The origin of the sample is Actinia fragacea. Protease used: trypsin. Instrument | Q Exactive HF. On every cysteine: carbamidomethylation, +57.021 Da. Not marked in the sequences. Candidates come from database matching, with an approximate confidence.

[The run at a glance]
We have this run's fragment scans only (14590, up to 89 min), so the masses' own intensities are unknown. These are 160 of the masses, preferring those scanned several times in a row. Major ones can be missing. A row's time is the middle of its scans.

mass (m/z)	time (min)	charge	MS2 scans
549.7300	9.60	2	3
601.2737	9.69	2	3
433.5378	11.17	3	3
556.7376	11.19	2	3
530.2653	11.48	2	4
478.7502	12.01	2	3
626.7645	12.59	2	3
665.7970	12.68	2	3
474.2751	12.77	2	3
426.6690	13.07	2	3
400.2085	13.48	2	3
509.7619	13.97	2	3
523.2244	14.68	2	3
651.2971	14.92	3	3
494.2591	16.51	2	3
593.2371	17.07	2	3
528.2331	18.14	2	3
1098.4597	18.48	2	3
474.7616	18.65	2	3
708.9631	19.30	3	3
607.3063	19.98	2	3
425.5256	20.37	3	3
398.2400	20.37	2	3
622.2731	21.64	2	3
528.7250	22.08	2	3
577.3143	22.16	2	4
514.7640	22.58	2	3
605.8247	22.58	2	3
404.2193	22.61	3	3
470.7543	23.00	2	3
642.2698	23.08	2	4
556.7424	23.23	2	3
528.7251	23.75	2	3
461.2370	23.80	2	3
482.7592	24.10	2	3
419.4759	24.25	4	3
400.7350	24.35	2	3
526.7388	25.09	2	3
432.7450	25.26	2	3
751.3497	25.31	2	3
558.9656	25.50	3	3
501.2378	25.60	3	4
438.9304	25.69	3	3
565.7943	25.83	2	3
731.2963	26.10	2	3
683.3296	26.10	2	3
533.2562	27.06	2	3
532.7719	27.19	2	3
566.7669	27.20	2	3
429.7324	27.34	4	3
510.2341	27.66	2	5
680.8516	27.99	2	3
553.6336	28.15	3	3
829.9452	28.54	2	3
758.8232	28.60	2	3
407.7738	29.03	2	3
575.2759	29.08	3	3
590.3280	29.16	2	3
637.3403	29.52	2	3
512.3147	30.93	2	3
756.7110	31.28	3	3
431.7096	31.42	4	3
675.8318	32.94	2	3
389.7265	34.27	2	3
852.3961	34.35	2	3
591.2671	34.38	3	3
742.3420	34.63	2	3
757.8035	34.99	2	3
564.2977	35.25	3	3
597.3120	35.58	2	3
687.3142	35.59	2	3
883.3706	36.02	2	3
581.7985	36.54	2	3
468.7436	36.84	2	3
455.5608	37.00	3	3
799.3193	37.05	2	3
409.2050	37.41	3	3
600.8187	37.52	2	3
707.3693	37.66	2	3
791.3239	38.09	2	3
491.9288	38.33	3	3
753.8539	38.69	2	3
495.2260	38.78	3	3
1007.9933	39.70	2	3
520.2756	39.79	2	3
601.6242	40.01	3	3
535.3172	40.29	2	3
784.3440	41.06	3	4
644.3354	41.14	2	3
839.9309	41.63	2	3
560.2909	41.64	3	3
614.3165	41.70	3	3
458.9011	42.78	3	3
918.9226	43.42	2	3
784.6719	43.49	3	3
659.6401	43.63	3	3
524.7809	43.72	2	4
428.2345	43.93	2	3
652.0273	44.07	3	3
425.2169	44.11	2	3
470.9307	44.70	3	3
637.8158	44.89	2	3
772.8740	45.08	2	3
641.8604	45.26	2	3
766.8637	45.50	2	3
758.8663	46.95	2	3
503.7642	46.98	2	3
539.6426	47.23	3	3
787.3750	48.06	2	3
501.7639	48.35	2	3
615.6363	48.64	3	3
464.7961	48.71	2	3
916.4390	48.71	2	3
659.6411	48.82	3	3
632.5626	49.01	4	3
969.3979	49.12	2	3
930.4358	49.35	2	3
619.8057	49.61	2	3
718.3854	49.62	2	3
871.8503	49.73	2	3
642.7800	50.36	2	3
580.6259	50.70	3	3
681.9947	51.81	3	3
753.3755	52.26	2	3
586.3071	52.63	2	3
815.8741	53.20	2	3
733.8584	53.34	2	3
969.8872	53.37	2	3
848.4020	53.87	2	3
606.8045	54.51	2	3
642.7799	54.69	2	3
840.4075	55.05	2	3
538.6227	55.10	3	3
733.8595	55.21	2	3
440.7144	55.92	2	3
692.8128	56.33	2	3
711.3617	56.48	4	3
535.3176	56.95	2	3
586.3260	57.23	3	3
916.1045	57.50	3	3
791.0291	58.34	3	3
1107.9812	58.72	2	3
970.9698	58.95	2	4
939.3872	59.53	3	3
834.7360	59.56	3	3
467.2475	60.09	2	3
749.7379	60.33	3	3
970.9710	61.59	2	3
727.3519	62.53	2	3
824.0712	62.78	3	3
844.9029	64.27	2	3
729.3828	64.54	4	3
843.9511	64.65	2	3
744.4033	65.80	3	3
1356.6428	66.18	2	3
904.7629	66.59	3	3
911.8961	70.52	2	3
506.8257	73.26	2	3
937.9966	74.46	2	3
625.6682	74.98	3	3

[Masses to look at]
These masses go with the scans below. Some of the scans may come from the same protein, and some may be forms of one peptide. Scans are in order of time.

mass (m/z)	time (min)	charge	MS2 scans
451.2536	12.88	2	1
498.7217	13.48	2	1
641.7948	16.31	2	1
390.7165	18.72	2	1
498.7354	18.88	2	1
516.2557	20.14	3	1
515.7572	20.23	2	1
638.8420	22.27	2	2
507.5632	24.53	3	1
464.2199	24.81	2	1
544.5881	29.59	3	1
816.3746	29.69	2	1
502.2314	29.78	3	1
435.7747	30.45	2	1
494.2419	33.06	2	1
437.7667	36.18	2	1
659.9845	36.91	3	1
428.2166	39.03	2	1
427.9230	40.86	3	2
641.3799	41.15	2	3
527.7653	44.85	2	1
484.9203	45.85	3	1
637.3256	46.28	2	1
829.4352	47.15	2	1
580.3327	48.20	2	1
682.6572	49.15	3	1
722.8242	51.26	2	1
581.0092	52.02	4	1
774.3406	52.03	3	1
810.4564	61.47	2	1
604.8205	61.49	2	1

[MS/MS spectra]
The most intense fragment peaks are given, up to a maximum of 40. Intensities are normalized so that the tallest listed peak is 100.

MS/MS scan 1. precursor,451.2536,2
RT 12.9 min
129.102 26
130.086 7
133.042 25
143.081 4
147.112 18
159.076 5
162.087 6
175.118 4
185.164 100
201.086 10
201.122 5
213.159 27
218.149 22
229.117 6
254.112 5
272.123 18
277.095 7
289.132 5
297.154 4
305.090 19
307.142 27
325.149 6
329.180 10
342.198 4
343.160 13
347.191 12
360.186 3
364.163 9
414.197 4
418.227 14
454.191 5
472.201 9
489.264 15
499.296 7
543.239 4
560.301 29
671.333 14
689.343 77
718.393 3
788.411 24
Candidates:
  IVEAAAEAK	very strong, 99%
Annotated peaks: 147.112 y1 | 218.149 y2 | 347.191 y3 | 418.227 y4 | 489.264 y5 | 560.301 y6 | 689.343 y7 | 788.411 y8 | 213.159 b2 | 342.198 b3 | 129.102 y1-H2O | 130.086 y1-NH3 | 201.122 y2-NH3 | 329.180 y3-H2O | 671.333 y7-H2O | 185.164 a2 | 143.081 int(AA) | 201.086 int(EA) | 229.117 int(VE) | 254.112 int(EAA-H2O) | 272.123 int(EAA) | 343.160 int(EAAA)

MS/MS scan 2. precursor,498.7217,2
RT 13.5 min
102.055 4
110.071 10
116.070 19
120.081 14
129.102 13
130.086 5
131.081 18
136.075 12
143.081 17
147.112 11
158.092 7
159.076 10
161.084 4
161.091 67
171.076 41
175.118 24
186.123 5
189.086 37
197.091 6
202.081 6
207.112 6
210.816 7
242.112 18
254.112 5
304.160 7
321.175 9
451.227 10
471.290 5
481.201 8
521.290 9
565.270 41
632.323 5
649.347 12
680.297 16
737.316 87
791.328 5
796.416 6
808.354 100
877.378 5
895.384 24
Candidates:
  TSAGDNFER	very strong, 99%
Annotated peaks: 175.118 y1 | 304.160 y2 | 451.227 y3 | 565.270 y4 | 680.297 y5 | 737.316 y6 | 808.354 y7 | 895.384 y8 | 189.086 b2 | 158.092 y1-NH3 | 791.328 y7-NH3 | 877.378 y8-H2O | 171.076 b2-H2O | 242.112 b3-H2O | 161.091 a2 | 131.081 int(SA-CO) | 159.076 int(SA) | 102.055 immonium E | 120.081 immonium F
Likely interfering peptide: GGSFQTVSSK, charge 2, m/z 499.25; its peaks: 147.112 y1 | 202.081 b3 | 321.175 y3 | 521.290 y5 | 649.347 y6 | 796.416 y7

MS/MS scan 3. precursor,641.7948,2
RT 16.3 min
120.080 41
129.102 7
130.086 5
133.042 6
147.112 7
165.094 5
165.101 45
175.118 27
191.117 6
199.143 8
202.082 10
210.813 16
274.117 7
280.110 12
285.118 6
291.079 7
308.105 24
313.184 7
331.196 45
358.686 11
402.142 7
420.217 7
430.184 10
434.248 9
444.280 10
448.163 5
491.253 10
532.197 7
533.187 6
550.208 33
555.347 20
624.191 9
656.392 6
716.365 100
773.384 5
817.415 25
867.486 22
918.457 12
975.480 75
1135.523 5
Candidates:
  FCGTTPQASTGR	very strong, 99%
Annotated peaks: 175.118 y1 | 420.217 y4 | 491.253 y5 | 716.365 y7 | 358.686 y7²⁺ | 817.415 y8 | 918.457 y9 | 975.480 y10 | 1135.523 y11 | 308.105 b2 | 448.163 b4-H2O | 280.110 a2 | 120.080 immonium F | 133.042 immonium C(cam)

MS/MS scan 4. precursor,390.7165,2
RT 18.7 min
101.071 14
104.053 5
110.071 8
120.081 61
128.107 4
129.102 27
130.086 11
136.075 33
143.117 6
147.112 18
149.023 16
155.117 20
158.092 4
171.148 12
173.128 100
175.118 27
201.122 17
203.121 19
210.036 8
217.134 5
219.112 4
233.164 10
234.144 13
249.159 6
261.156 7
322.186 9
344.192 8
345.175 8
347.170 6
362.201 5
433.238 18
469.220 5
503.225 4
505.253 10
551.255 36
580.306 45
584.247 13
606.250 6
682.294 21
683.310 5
Candidates:
  SLFAQSK	very strong, 99%
Annotated peaks: 147.112 y1 | 234.144 y2 | 362.201 y3 | 433.238 y4 | 580.306 y5 | 201.122 b2 | 129.102 y1-H2O | 130.086 y1-NH3 | 344.192 y3-H2O | 345.175 y3-NH3 | 173.128 a2 | 219.112 int(FA) | 347.170 int(FAQ) | 101.071 immonium Q | 120.081 immonium F

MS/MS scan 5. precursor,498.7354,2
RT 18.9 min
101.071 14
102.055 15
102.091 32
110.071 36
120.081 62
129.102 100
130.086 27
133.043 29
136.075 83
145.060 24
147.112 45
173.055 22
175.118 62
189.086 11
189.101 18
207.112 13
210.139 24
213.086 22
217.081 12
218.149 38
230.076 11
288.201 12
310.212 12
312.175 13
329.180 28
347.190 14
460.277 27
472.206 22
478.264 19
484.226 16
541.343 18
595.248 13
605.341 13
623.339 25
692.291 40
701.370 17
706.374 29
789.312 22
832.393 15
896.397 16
Candidates:
  DGSNYIEAK	very strong, 99%
Annotated peaks: 147.112 y1 | 218.149 y2 | 347.190 y3 | 460.277 y4 | 623.339 y5 | 312.175 y5²⁺ | 173.055 b2 | 129.102 y1-H2O | 130.086 y1-NH3 | 329.180 y3-H2O | 145.060 a2 | 102.055 immonium E | 136.075 immonium Y

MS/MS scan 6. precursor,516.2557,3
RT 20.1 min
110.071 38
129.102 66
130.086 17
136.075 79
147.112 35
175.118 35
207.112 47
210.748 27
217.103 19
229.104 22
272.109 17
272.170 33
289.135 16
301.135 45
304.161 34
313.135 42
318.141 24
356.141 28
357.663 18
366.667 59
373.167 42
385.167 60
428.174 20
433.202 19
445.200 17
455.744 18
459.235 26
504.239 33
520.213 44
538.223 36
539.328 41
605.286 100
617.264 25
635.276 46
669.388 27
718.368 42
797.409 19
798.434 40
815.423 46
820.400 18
Candidates:
  EAEHAPPPLTAEER	very strong, 99%
Annotated peaks: 175.118 y1 | 304.161 y2 | 433.202 y3 | 217.103 y3²⁺ | 504.239 y4 | 605.286 y5 | 718.368 y6 | 815.423 y7 | 538.223 b5 | 635.276 b6 | 318.141 b6²⁺ | 366.667 b7²⁺ | 797.409 y7-H2O | 520.213 b5-H2O | 617.264 b6-H2O | 357.663 b7-H2O²⁺ | 110.071 immonium H

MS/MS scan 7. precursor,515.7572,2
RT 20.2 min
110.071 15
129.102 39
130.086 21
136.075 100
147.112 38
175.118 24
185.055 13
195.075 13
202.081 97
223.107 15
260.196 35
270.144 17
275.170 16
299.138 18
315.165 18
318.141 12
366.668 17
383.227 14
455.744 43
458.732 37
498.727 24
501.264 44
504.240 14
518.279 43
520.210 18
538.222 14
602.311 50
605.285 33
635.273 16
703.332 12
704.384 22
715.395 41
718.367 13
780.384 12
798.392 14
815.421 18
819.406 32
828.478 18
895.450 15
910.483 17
Candidates:
  NPDSVEELK	very strong, 99%
Annotated peaks: 147.112 y1 | 260.196 y2 | 518.279 y4 | 704.384 y6 | 819.406 y7 | 458.732 y8²⁺ | 129.102 y1-H2O | 130.086 y1-NH3 | 195.075 b2-NH3
Likely interfering peptide: EAEHAPPPLTAEER, charge 3, m/z 516.26; its peaks: 175.118 y1 | 504.240 y4 | 538.222 b5 | 605.285 y5 | 635.273 b6 | 718.367 y6 | 815.421 y7

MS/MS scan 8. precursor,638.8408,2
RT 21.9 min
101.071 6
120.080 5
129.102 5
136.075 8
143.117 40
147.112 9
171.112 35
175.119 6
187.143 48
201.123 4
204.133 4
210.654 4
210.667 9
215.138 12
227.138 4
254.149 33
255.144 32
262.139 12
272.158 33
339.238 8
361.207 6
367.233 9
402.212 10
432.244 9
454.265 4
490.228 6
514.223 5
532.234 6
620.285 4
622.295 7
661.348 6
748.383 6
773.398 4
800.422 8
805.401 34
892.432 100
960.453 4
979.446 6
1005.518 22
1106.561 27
Candidates:
  SAIISTMFAAHK	strong, 90%
Annotated peaks: 147.112 y1 | 805.401 y7 | 892.432 y8 | 1005.518 y9 | 272.158 b3 | 129.102 y1-H2O | 254.149 b3-H2O | 367.233 b4-H2O | 454.265 b5-H2O | 201.123 int(IS) | 120.080 immonium F

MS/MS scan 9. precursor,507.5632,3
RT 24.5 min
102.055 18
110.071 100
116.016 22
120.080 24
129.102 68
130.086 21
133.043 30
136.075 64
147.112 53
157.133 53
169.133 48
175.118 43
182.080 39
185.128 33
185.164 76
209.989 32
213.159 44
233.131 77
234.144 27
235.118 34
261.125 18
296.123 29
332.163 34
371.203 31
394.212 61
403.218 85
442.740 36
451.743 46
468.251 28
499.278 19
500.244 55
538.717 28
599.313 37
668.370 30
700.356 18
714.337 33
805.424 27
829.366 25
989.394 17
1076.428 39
Candidates:
  M(ox)IALSCDDVESHK	very strong, 99%
Annotated peaks: 147.112 y1 | 371.203 y3 | 500.244 y4 | 599.313 y5 | 714.337 y6 | 829.366 y7 | 989.394 y8 | 1076.428 y9 | 538.717 y9²⁺ | 261.125 b2 | 332.163 b3 | 129.102 y1-H2O | 130.086 y1-NH3 | 233.131 a2 | 102.055 immonium E | 110.071 immonium H | 133.043 immonium C(cam)

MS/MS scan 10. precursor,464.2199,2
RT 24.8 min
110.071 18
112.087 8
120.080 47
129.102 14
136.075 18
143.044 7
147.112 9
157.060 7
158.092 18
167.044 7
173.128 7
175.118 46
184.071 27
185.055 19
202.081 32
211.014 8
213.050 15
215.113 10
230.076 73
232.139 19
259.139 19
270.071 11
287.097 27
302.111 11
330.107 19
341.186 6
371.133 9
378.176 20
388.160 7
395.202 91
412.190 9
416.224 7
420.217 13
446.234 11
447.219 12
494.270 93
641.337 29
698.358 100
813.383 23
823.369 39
Candidates:
  NDGFVYGR	very strong, 99%
Annotated peaks: 175.118 y1 | 232.139 y2 | 395.202 y3 | 494.270 y4 | 641.337 y5 | 698.358 y6 | 813.383 y7 | 230.076 b2 | 287.097 b3 | 158.092 y1-NH3 | 215.113 y2-NH3 | 378.176 y3-NH3 | 213.050 b2-NH3 | 270.071 b3-NH3 | 202.081 a2 | 112.087 immonium R-NH3 | 120.080 immonium F | 136.075 immonium Y

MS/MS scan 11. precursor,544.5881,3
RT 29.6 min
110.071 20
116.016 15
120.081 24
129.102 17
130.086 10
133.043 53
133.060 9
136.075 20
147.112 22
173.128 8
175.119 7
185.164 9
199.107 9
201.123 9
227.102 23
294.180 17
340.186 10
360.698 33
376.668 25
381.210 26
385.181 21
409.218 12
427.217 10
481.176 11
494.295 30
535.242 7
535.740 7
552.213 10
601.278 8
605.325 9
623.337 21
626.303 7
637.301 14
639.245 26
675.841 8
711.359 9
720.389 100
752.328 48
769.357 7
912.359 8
Candidates:
  LSAHGGNDCPELSFK	very strong, 99%
Annotated peaks: 147.112 y1 | 294.180 y2 | 381.210 y3 | 494.295 y4 | 623.337 y5 | 720.389 y6 | 360.698 y6²⁺ | 201.123 b2 | 409.218 b4 | 637.301 b7 | 752.328 b8 | 376.668 b8²⁺ | 912.359 b9 | 129.102 y1-H2O | 130.086 y1-NH3 | 605.325 y5-H2O | 173.128 a2 | 199.107 int(PE-CO) | 227.102 int(PE) | 340.186 int(PEL) | 427.217 int(PELS) | 110.071 immonium H | 120.081 immonium F | 133.043 immonium C(cam)

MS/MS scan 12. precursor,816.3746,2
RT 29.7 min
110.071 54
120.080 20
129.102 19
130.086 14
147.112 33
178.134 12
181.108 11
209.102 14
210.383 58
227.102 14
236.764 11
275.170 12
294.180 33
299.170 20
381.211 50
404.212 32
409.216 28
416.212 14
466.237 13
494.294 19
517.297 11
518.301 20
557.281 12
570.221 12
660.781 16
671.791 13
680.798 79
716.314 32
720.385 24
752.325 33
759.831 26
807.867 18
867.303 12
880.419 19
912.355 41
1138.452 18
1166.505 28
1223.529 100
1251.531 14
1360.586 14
The same neutral mass as scan 11, at another charge and at about the same time. The peaks in common include that scan's b4, b8, b9, y1, y2, y3, y4 and y6.
Candidates:
  LSAHGGNDCPELSFK	very strong, 99%
Annotated peaks: 147.112 y1 | 294.180 y2 | 381.211 y3 | 494.294 y4 | 720.385 y6 | 880.419 y7 | 1166.505 y10 | 1223.529 y11 | 1360.586 y12 | 680.798 y12²⁺ | 716.314 y13²⁺ | 759.831 y14²⁺ | 409.216 b4 | 466.237 b5 | 752.325 b8 | 912.355 b9 | 1138.452 b11 | 1251.531 b12 | 129.102 y1-H2O | 130.086 y1-NH3 | 671.791 y12-H2O²⁺ | 660.781 b13-H2O²⁺ | 807.867 parent-NH3²⁺ | 181.108 int(AH-CO) | 209.102 int(AH) | 227.102 int(PE) | 110.071 immonium H | 120.080 immonium F

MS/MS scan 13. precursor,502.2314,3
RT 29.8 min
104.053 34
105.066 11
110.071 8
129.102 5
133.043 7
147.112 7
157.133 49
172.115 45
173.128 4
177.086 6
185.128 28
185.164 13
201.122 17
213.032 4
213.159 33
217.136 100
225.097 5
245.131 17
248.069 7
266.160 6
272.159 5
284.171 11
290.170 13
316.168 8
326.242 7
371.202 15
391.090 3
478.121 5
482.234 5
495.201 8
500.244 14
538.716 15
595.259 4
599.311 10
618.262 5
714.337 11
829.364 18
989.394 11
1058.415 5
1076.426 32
Against scan 9, this peptide measures about 16.00 Da lighter. Shared peaks include scan 9's y3, y4, y5, y6, y7, y8, y9 and y9²⁺. Shifted by that mass: scan 9's b2 to 245.131, b3 to 316.168.
Candidates:
  MIALSCDDVESHK	very strong, 99%
Annotated peaks: 147.112 y1 | 284.171 y2 | 371.202 y3 | 500.244 y4 | 599.311 y5 | 714.337 y6 | 829.364 y7 | 989.394 y8 | 495.201 y8²⁺ | 1076.426 y9 | 538.716 y9²⁺ | 595.259 y10²⁺ | 245.131 b2 | 316.168 b3 | 129.102 y1-H2O | 266.160 y2-H2O | 482.234 y4-H2O | 1058.415 y9-H2O | 217.136 a2 | 157.133 int(IA-CO) | 173.128 int(LS-CO) | 185.128 int(IA) | 201.122 int(LS) | 225.097 int(SH) | 248.069 int(SC) | 272.159 int(ALS) | 391.090 int(CDD) | 478.121 int(SCDD) | 104.053 immonium M | 110.071 immonium H | 133.043 immonium C(cam)

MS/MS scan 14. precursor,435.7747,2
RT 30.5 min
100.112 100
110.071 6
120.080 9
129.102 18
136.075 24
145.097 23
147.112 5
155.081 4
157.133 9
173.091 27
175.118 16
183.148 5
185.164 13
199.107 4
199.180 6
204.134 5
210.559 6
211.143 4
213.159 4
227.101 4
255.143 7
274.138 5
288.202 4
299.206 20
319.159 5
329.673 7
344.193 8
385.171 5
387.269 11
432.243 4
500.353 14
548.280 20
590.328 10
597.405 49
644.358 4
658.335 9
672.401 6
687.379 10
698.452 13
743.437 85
Candidates:
  TATPLVLR	very strong, 99%
Annotated peaks: 175.118 y1 | 288.202 y2 | 387.269 y3 | 500.353 y4 | 597.405 y5 | 299.206 y5²⁺ | 698.452 y6 | 173.091 b2 | 274.138 b3 | 155.081 b2-H2O | 145.097 a2

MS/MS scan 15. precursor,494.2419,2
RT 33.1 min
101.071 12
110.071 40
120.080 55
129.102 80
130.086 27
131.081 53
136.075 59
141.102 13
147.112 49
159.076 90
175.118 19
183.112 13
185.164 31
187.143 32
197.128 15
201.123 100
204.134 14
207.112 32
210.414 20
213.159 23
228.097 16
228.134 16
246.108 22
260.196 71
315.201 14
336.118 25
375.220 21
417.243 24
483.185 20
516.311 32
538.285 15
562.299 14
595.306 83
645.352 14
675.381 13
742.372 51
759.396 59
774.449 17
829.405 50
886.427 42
Candidates:
  TGSFGYDLK	very strong, 99%
Annotated peaks: 147.112 y1 | 260.196 y2 | 375.220 y3 | 538.285 y4 | 595.306 y5 | 742.372 y6 | 829.405 y7 | 886.427 y8 | 159.076 b2 | 246.108 b3 | 129.102 y1-H2O | 130.086 y1-NH3 | 228.097 b3-H2O | 131.081 a2 | 336.118 int(GYD) | 483.185 int(FGYD) | 120.080 immonium F | 136.075 immonium Y

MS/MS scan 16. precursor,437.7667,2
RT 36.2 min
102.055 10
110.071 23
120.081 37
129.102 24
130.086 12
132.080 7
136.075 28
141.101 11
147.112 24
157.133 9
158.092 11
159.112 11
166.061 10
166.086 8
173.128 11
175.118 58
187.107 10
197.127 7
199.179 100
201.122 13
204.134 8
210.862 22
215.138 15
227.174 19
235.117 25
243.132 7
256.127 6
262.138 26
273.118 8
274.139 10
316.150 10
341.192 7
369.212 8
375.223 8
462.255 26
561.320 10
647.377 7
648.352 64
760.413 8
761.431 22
Candidates:
  LLSVSLDK	very strong, 99%
Annotated peaks: 147.112 y1 | 262.138 y2 | 375.223 y3 | 462.255 y4 | 561.320 y5 | 648.352 y6 | 761.431 y7 | 227.174 b2 | 129.102 y1-H2O | 130.086 y1-NH3 | 199.179 a2 | 159.112 int(SV-CO) | 173.128 int(LS-CO) | 187.107 int(SV) | 201.122 int(LS) | 256.127 int(SVS-H2O) | 274.139 int(SVS) | 316.150 int(SLD)

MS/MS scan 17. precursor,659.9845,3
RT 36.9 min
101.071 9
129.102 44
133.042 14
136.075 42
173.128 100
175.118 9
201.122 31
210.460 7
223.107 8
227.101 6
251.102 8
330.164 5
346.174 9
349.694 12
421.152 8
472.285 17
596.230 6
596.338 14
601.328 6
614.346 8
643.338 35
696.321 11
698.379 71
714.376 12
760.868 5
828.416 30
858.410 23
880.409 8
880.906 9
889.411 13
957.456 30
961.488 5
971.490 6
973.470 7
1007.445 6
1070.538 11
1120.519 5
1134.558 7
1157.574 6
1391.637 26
Candidates:
  TVEEKPCYLCPESPIR	moderate, 75%
Annotated peaks: 175.118 y1 | 472.285 y4 | 601.328 y5 | 698.379 y6 | 349.694 y6²⁺ | 858.410 y7 | 971.490 y8 | 1134.558 y9 | 1391.637 y11 | 696.321 y11²⁺ | 889.411 y14²⁺ | 201.122 b2 | 330.164 b3 | 1007.445 b8 | 1120.519 b9 | 880.409 y14-H2O²⁺ | 880.906 y14-NH3²⁺ | 173.128 a2 | 227.101 int(PE) | 421.152 int(PCY) | 133.042 immonium C(cam) | 136.075 immonium Y

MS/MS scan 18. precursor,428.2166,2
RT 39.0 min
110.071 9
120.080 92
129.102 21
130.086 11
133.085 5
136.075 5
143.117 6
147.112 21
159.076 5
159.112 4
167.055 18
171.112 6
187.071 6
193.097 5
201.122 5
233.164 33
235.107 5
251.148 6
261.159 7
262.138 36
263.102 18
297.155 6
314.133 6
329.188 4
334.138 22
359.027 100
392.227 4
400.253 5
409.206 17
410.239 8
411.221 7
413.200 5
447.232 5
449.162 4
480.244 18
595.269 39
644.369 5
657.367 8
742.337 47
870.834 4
Candidates:
  IFDAFDK	very strong, 99%
Annotated peaks: 147.112 y1 | 262.138 y2 | 409.206 y3 | 480.244 y4 | 595.269 y5 | 742.337 y6 | 261.159 b2 | 129.102 y1-H2O | 130.086 y1-NH3 | 233.164 a2 | 159.076 int(DA-CO) | 187.071 int(DA) | 235.107 int(FD-CO) | 263.102 int(FD) | 334.138 int(FDA) | 449.162 int(DAFD) | 120.080 immonium F

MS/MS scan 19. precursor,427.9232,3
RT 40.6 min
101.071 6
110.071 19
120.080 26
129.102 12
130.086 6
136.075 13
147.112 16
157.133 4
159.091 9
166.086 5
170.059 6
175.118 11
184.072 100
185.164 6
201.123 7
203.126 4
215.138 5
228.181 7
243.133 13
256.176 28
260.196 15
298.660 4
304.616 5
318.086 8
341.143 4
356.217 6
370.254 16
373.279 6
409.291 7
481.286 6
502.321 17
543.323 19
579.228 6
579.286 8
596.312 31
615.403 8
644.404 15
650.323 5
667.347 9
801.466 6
Candidates:
  RVPQDAIELLK	very strong, 99%
Annotated peaks: 147.112 y1 | 260.196 y2 | 373.279 y3 | 502.321 y4 | 615.403 y5 | 801.466 y7 | 256.176 b2 | 481.286 b4 | 596.312 b5 | 298.660 b5²⁺ | 667.347 b6 | 129.102 y1-H2O | 130.086 y1-NH3 | 120.080 b2-NH3²⁺ | 579.286 b5-NH3 | 650.323 b6-NH3 | 228.181 a2 | 341.143 int(PQD) | 356.217 int(IEL) | 101.071 immonium Q

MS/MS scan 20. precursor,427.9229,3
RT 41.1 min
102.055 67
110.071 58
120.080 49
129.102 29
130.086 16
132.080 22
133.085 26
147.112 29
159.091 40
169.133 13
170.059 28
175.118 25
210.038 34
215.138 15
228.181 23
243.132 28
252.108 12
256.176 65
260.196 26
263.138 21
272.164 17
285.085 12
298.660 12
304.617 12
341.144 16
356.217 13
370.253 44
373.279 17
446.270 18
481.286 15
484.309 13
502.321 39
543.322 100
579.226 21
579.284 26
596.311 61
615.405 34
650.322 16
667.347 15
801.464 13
Same precursor as scan 19. Recurring here: scan 19's b5²⁺, b6, y1, y2, y3, y4, y5 and y7.
Candidates:
  RVPQDAIELLK	very strong, 99%
Annotated peaks: 147.112 y1 | 260.196 y2 | 373.279 y3 | 502.321 y4 | 615.405 y5 | 801.464 y7 | 256.176 b2 | 481.286 b4 | 596.311 b5 | 298.660 b5²⁺ | 667.347 b6 | 129.102 y1-H2O | 130.086 y1-NH3 | 484.309 y4-H2O | 120.080 b2-NH3²⁺ | 579.284 b5-NH3 | 650.322 b6-NH3 | 228.181 a2 | 215.138 int(IE-CO) | 243.132 int(IE) | 341.144 int(PQD) | 356.217 int(IEL) | 102.055 immonium E

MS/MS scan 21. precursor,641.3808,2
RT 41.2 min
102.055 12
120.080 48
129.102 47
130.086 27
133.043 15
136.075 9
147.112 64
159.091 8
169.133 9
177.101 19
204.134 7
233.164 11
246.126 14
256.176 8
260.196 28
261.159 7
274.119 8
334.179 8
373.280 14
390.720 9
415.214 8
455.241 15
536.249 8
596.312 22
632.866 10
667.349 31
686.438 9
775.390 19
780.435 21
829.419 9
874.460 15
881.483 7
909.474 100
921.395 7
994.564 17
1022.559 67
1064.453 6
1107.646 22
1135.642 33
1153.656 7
Same neutral mass as scan 20, at another charge and at about the same time. Recurring here: that scan's b2, b5, b6, y1, y2 and y3.
Candidates:
  RVPQDAIELLK	very strong, 99%
Annotated peaks: 147.112 y1 | 260.196 y2 | 373.280 y3 | 686.438 y6 | 256.176 b2 | 596.312 b5 | 667.349 b6 | 334.179 b6²⁺ | 780.435 b7 | 390.720 b7²⁺ | 909.474 b8 | 455.241 b8²⁺ | 1022.559 b9 | 1135.642 b10 | 129.102 y1-H2O | 130.086 y1-NH3 | 1107.646 y10-H2O | 881.483 a8 | 994.564 a9 | 632.866 parent-NH3²⁺ | 102.055 immonium E

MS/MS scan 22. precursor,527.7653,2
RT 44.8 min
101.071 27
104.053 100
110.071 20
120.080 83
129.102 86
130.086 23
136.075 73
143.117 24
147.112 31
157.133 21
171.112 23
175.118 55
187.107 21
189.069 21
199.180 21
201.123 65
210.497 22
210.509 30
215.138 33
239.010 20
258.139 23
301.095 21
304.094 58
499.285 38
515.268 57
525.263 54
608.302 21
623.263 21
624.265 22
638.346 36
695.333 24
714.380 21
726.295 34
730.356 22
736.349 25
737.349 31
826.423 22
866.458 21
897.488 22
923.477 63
Candidates:
  MGDLLFSSGK	very strong, 99%
Annotated peaks: 147.112 y1 | 525.263 y5 | 638.346 y6 | 866.458 y8 | 923.477 y9 | 189.069 b2 | 304.094 b3 | 129.102 y1-H2O | 130.086 y1-NH3 | 187.107 y2-NH3 | 104.053 immonium M | 120.080 immonium F

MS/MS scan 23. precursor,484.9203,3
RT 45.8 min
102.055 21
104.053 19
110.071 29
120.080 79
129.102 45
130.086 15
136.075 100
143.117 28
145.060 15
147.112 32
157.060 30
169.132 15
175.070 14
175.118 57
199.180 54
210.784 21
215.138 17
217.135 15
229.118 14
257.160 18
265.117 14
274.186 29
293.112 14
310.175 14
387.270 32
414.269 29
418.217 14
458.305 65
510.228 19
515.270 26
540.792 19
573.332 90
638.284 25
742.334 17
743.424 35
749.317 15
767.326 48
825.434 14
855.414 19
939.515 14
Candidates:
  N(deam)GSIHGAELDALVR	very strong, 98%
Annotated peaks: 175.118 y1 | 274.186 y2 | 387.270 y3 | 458.305 y4 | 573.332 y5 | 540.792 y10²⁺ | 510.228 b5 | 638.284 b7 | 767.326 b8 | 257.160 y2-NH3 | 749.317 b8-H2O | 145.060 a2 | 102.055 immonium E | 110.071 immonium H

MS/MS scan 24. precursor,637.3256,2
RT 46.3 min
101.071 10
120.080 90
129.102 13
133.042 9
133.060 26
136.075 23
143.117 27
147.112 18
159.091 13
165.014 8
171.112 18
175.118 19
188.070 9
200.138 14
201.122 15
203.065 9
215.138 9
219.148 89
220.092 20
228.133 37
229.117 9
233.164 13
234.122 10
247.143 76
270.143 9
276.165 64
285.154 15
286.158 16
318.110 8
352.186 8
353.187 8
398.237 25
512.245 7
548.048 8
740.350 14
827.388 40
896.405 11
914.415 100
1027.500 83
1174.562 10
Candidates:
  VFLSSTFTDTR	very strong, 99%
Annotated peaks: 175.118 y1 | 276.165 y2 | 740.350 y6 | 827.388 y7 | 914.415 y8 | 1027.500 y9 | 1174.562 y10 | 247.143 b2 | 896.405 y8-H2O | 219.148 a2 | 201.122 int(LS) | 120.080 immonium F

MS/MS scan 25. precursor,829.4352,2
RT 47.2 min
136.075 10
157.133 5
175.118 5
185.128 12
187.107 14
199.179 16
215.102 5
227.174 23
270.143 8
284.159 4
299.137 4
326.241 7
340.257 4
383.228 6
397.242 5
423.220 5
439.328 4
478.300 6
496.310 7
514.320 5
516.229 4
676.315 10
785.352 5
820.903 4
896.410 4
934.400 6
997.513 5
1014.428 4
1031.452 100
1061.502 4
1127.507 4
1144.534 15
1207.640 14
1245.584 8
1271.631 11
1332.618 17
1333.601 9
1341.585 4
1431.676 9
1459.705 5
Candidates:
  LIVSTLPEEGGCLNR	very strong, 99%
Annotated peaks: 175.118 y1 | 676.315 y6 | 934.400 y8 | 1031.452 y9 | 516.229 y9²⁺ | 1144.534 y10 | 1245.584 y11 | 1332.618 y12 | 1431.676 y13 | 227.174 b2 | 326.241 b3 | 514.320 b5 | 1014.428 y9-NH3 | 1127.507 y10-NH3 | 496.310 b5-H2O | 199.179 a2 | 187.107 int(VS)

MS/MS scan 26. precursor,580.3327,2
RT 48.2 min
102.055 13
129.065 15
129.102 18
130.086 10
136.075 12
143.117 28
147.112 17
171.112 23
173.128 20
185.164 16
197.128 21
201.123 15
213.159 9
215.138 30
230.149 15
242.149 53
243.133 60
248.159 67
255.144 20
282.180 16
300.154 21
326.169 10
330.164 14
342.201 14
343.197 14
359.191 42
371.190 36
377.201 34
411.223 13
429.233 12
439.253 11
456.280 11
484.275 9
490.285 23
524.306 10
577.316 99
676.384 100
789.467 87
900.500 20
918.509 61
Candidates:
  AGLELVSIETK	very strong, 99%
Annotated peaks: 147.112 y1 | 248.159 y2 | 377.201 y3 | 490.285 y4 | 577.316 y5 | 676.384 y6 | 789.467 y7 | 918.509 y8 | 129.065 b2 | 242.149 b3 | 371.190 b4 | 484.275 b5 | 129.102 y1-H2O | 130.086 y1-NH3 | 230.149 y2-H2O | 359.191 y3-H2O | 900.500 y8-H2O | 343.197 a4 | 456.280 a5 | 143.117 int(GL-CO) | 171.112 int(GL) | 173.128 int(SI-CO) | 185.164 int(LV-CO) | 201.123 int(SI) | 213.159 int(LV) | 215.138 int(LE-CO) | 243.133 int(LE) | 300.154 int(GLE) | 330.164 int(SIE) | 342.201 int(ELV) | 429.233 int(ELVS) | 102.055 immonium E

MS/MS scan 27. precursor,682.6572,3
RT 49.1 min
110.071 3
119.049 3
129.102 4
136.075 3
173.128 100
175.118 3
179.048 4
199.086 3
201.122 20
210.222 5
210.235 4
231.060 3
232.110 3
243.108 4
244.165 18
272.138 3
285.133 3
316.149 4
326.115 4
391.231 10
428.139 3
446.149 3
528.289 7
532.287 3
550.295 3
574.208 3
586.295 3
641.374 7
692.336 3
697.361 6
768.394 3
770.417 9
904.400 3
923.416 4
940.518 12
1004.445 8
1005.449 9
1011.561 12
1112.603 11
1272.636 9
Candidates:
  SLDDTNQCTAGIEIHFPK	very strong, 99%
Annotated peaks: 244.165 y2 | 391.231 y3 | 528.289 y4 | 641.374 y5 | 770.417 y6 | 940.518 y8 | 1011.561 y9 | 1112.603 y10 | 1272.636 y11 | 923.416 y16²⁺ | 201.122 b2 | 316.149 b3 | 129.102 y1-H2O | 692.336 y12-NH3²⁺ | 173.128 a2 | 231.060 int(DD) | 243.108 int(NQ) | 285.133 int(HF) | 446.149 int(DDTN) | 110.071 immonium H

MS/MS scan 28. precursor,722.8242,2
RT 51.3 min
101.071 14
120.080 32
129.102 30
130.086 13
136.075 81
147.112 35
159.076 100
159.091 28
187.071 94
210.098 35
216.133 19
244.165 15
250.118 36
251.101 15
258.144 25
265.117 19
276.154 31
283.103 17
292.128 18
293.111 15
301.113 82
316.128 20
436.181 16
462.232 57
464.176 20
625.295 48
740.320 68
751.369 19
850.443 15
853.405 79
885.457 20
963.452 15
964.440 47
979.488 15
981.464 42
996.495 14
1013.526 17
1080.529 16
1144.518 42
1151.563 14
Candidates:
  DANYQLDYWEK	very strong, 99%
Annotated peaks: 147.112 y1 | 276.154 y2 | 462.232 y3 | 625.295 y4 | 740.320 y5 | 853.405 y6 | 981.464 y7 | 1144.518 y8 | 187.071 b2 | 301.113 b3 | 464.176 b4 | 129.102 y1-H2O | 130.086 y1-NH3 | 258.144 y2-H2O | 963.452 y7-H2O | 964.440 y7-NH3 | 283.103 b3-H2O | 159.076 a2 | 436.181 a4 | 292.128 int(YQ) | 316.128 int(WE) | 101.071 immonium Q | 136.075 immonium Y | 159.091 immonium W

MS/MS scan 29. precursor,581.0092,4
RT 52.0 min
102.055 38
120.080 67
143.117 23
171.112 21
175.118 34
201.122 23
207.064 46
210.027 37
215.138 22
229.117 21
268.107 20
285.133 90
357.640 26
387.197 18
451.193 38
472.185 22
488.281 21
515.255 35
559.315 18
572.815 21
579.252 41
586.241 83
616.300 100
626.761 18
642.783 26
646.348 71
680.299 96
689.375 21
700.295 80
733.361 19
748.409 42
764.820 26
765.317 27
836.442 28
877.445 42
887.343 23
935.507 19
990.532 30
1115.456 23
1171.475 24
Candidates:
  FHFGDHSDIDLDEITQEM(ox)R	very strong, 99%
Annotated peaks: 175.118 y1 | 451.193 y3 | 579.252 y4 | 680.299 y5 | 285.133 b2 | 472.185 b8²⁺ | 1171.475 b10 | 586.241 b10²⁺ | 642.783 b11²⁺ | 700.295 b12²⁺ | 764.820 b13²⁺ | 387.197 y3-CH4SO | 515.255 y4-CH4SO | 616.300 y5-CH4SO | 201.122 int(DI-CO) | 215.138 int(IT) | 229.117 int(DI) | 102.055 immonium E | 120.080 immonium F | 765.317 b13²⁺ 13C

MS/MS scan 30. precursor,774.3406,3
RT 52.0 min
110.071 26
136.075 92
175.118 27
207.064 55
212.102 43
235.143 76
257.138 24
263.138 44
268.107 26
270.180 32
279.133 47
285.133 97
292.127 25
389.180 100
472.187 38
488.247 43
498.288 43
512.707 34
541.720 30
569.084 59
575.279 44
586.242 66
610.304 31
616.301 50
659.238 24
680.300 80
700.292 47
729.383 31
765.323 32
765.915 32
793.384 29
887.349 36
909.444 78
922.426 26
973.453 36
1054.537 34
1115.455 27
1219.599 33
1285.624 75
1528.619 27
Same neutral mass as scan 29, at another charge and at about the same time. Recurring here: scan 29's b2, b8²⁺, b10²⁺, b12²⁺, y1 and y5.
Candidates:
  FHFGDHSDIDLDEITQEM(ox)R	strong, 90%
Annotated peaks: 175.118 y1 | 680.300 y5 | 793.384 y6 | 922.426 y7 | 285.133 b2 | 472.187 b8²⁺ | 586.242 b10²⁺ | 700.292 b12²⁺ | 1528.619 b13 | 616.301 y5-CH4SO | 729.383 y6-CH4SO | 973.453 y8-CH4SO | 257.138 a2 | 110.071 immonium H

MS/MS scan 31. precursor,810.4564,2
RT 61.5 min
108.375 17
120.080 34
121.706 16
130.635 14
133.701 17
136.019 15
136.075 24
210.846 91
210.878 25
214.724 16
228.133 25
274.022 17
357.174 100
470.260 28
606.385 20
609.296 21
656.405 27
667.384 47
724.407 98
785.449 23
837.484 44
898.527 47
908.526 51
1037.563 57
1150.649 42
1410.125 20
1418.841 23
Candidates:
  INEIIEAIGPANPLR	very strong, 99%
Annotated peaks: 667.384 y6 | 724.407 y7 | 837.484 y8 | 908.526 y9 | 1037.563 y10 | 1150.649 y11 | 228.133 b2 | 357.174 b3 | 470.260 b4

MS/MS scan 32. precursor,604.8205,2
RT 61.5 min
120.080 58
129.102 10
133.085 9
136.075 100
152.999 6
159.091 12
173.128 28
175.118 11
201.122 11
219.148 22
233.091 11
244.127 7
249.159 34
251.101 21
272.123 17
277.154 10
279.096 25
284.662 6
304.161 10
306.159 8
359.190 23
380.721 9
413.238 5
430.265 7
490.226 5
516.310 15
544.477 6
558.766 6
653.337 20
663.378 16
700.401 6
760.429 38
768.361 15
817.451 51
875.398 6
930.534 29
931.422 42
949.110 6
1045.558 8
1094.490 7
Candidates:
  YDLGPFLVER	very strong, 99%
Annotated peaks: 175.118 y1 | 304.161 y2 | 516.310 y4 | 663.378 y5 | 760.429 y6 | 380.721 y6²⁺ | 817.451 y7 | 930.534 y8 | 1045.558 y9 | 279.096 b2 | 251.101 a2 | 120.080 immonium F | 136.075 immonium Y

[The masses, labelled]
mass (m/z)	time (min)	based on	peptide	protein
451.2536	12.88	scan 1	IVEAAAEAK	Glyoxylate reductase/hydroxypyruvate reductase (A0A6P8H3Z9)
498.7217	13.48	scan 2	TSAGDNFER	Hemicentin-1-like (A0A6P8I0R0)
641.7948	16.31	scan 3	FCGTTPQASTGR	NACHT domain- and WD repeat-containing protein 1-like isoform X1 (A0A6P8H377)
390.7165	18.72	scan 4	SLFAQSK	Twinfilin (A0A6P8I3L8)
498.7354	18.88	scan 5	DGSNYIEAK	Calretinin-like isoform X1 (A0A6P8IY05)
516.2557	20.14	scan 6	EAEHAPPPLTAEER	Twinfilin (A0A6P8I3L8)
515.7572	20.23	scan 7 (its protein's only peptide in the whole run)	NPDSVEELK	Uncharacterized protein LOC116306321 (A0A6P8J3Q2) (rests on one peptide)
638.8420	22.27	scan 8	SAIISTMFAAHK	calcium/calmodulin-dependent protein kinase (A0A6P8HM00)
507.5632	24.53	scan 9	M(ox)IALSCDDVESHK	Peroxiredoxin-6-like (A0A6P8IU89)
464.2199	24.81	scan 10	NDGFVYGR	Hemicentin-1-like (A0A6P8I0R0)
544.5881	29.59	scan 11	LSAHGGNDCPELSFK	Hemicentin-1-like (A0A6P8I0R0)
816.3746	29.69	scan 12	LSAHGGNDCPELSFK	Hemicentin-1-like (A0A6P8I0R0)
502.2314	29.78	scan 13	MIALSCDDVESHK	Peroxiredoxin-6-like (A0A6P8IU89)
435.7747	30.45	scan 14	TATPLVLR	Probable S-adenosylmethionine-dependent methyltransferase At5g37990 (A0A6P8JE39)
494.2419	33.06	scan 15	TGSFGYDLK	E3 ubiquitin-protein ligase TRIM71-like (A0A6P8III9)
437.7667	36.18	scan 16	LLSVSLDK	NACHT domain- and WD repeat-containing protein 1-like isoform X1 (A0A6P8H377)
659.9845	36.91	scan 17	TVEEKPCYLCPESPIR (uncertain)	-
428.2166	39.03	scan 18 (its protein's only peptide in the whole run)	IFDAFDK	Calcyphosin-like protein isoform X1 (A0A6P8I8T6) (rests on one peptide)
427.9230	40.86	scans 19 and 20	RVPQDAIELLK	Glyoxylate reductase/hydroxypyruvate reductase (A0A6P8H3Z9)
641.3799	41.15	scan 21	RVPQDAIELLK	Glyoxylate reductase/hydroxypyruvate reductase (A0A6P8H3Z9)
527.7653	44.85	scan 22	MGDLLFSSGK	Eukaryotic translation initiation factor 3 subunit I (A0A6P8I4L7)
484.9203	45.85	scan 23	N(deam)GSIHGAELDALVR	Calretinin-like isoform X1 (A0A6P8IY05)
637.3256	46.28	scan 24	VFLSSTFTDTR	NACHT domain- and WD repeat-containing protein 1-like isoform X1 (A0A6P8H377)
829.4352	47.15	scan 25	LIVSTLPEEGGCLNR	NACHT domain- and WD repeat-containing protein 1-like isoform X1 (A0A6P8H377)
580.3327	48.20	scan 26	AGLELVSIETK	Probable S-adenosylmethionine-dependent methyltransferase At5g37990 (A0A6P8JE39)
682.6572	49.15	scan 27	SLDDTNQCTAGIEIHFPK	Uncharacterized protein LOC116292464 (A0A6P8HL40)
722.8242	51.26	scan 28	DANYQLDYWEK	Glyoxylate reductase/hydroxypyruvate reductase (A0A6P8H3Z9)
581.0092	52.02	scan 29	FHFGDHSDIDLDEITQEM(ox)R	Actin-depolymerizing factor 3-like (A0A6P8HLX2)
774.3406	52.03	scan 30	FHFGDHSDIDLDEITQEM(ox)R	Actin-depolymerizing factor 3-like (A0A6P8HLX2)
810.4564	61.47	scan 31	INEIIEAIGPANPLR	NACHT domain- and WD repeat-containing protein 1-like isoform X1 (A0A6P8H377)
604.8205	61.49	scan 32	YDLGPFLVER	NACHT domain- and WD repeat-containing protein 1-like isoform X1 (A0A6P8H377)

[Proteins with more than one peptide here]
- Scans 1, 19, 20, 21 and 28: 3 peptides of Glyoxylate reductase/hydroxypyruvate reductase (LOC116287637, A0A6P8H3Z9, Actinia tenebrosa). These scans cover residues 10-31 and 121-129 of its 323 residues.
- Scans 2, 10, 11 and 12: 3 peptides of Hemicentin-1-like (LOC116297261, A0A6P8I0R0, Actinia tenebrosa). These scans cover residues 519-526, 637-651 and 943-951 of its 1064 residues.
- Scans 3, 16, 24, 25, 31 and 32: 6 peptides of NACHT domain- and WD repeat-containing protein 1-like isoform X1 (LOC116288205, A0A6P8H377, Actinia tenebrosa). These scans cover residues 66-76, 355-369, 443-454, 531-545, 702-711 and 1024-1031 of its 1545 residues.
- Scans 4 and 6: 2 peptides of Twinfilin (LOC116298198, A0A6P8I3L8, Actinia tenebrosa). These scans cover residues 15-21 and 138-151 of its 350 residues.
- Scans 5 and 23: 2 peptides of Calretinin-like isoform X1 (LOC116306418, A0A6P8IY05, Actinia tenebrosa). These scans cover residues 69-77 and 262-275 of its 331 residues.
- Scans 14 and 26: 2 peptides of Probable S-adenosylmethionine-dependent methyltransferase At5g37990 (LOC116308440, A0A6P8JE39, Actinia tenebrosa). These scans cover residues 36-43 and 282-292 of its 386 residues.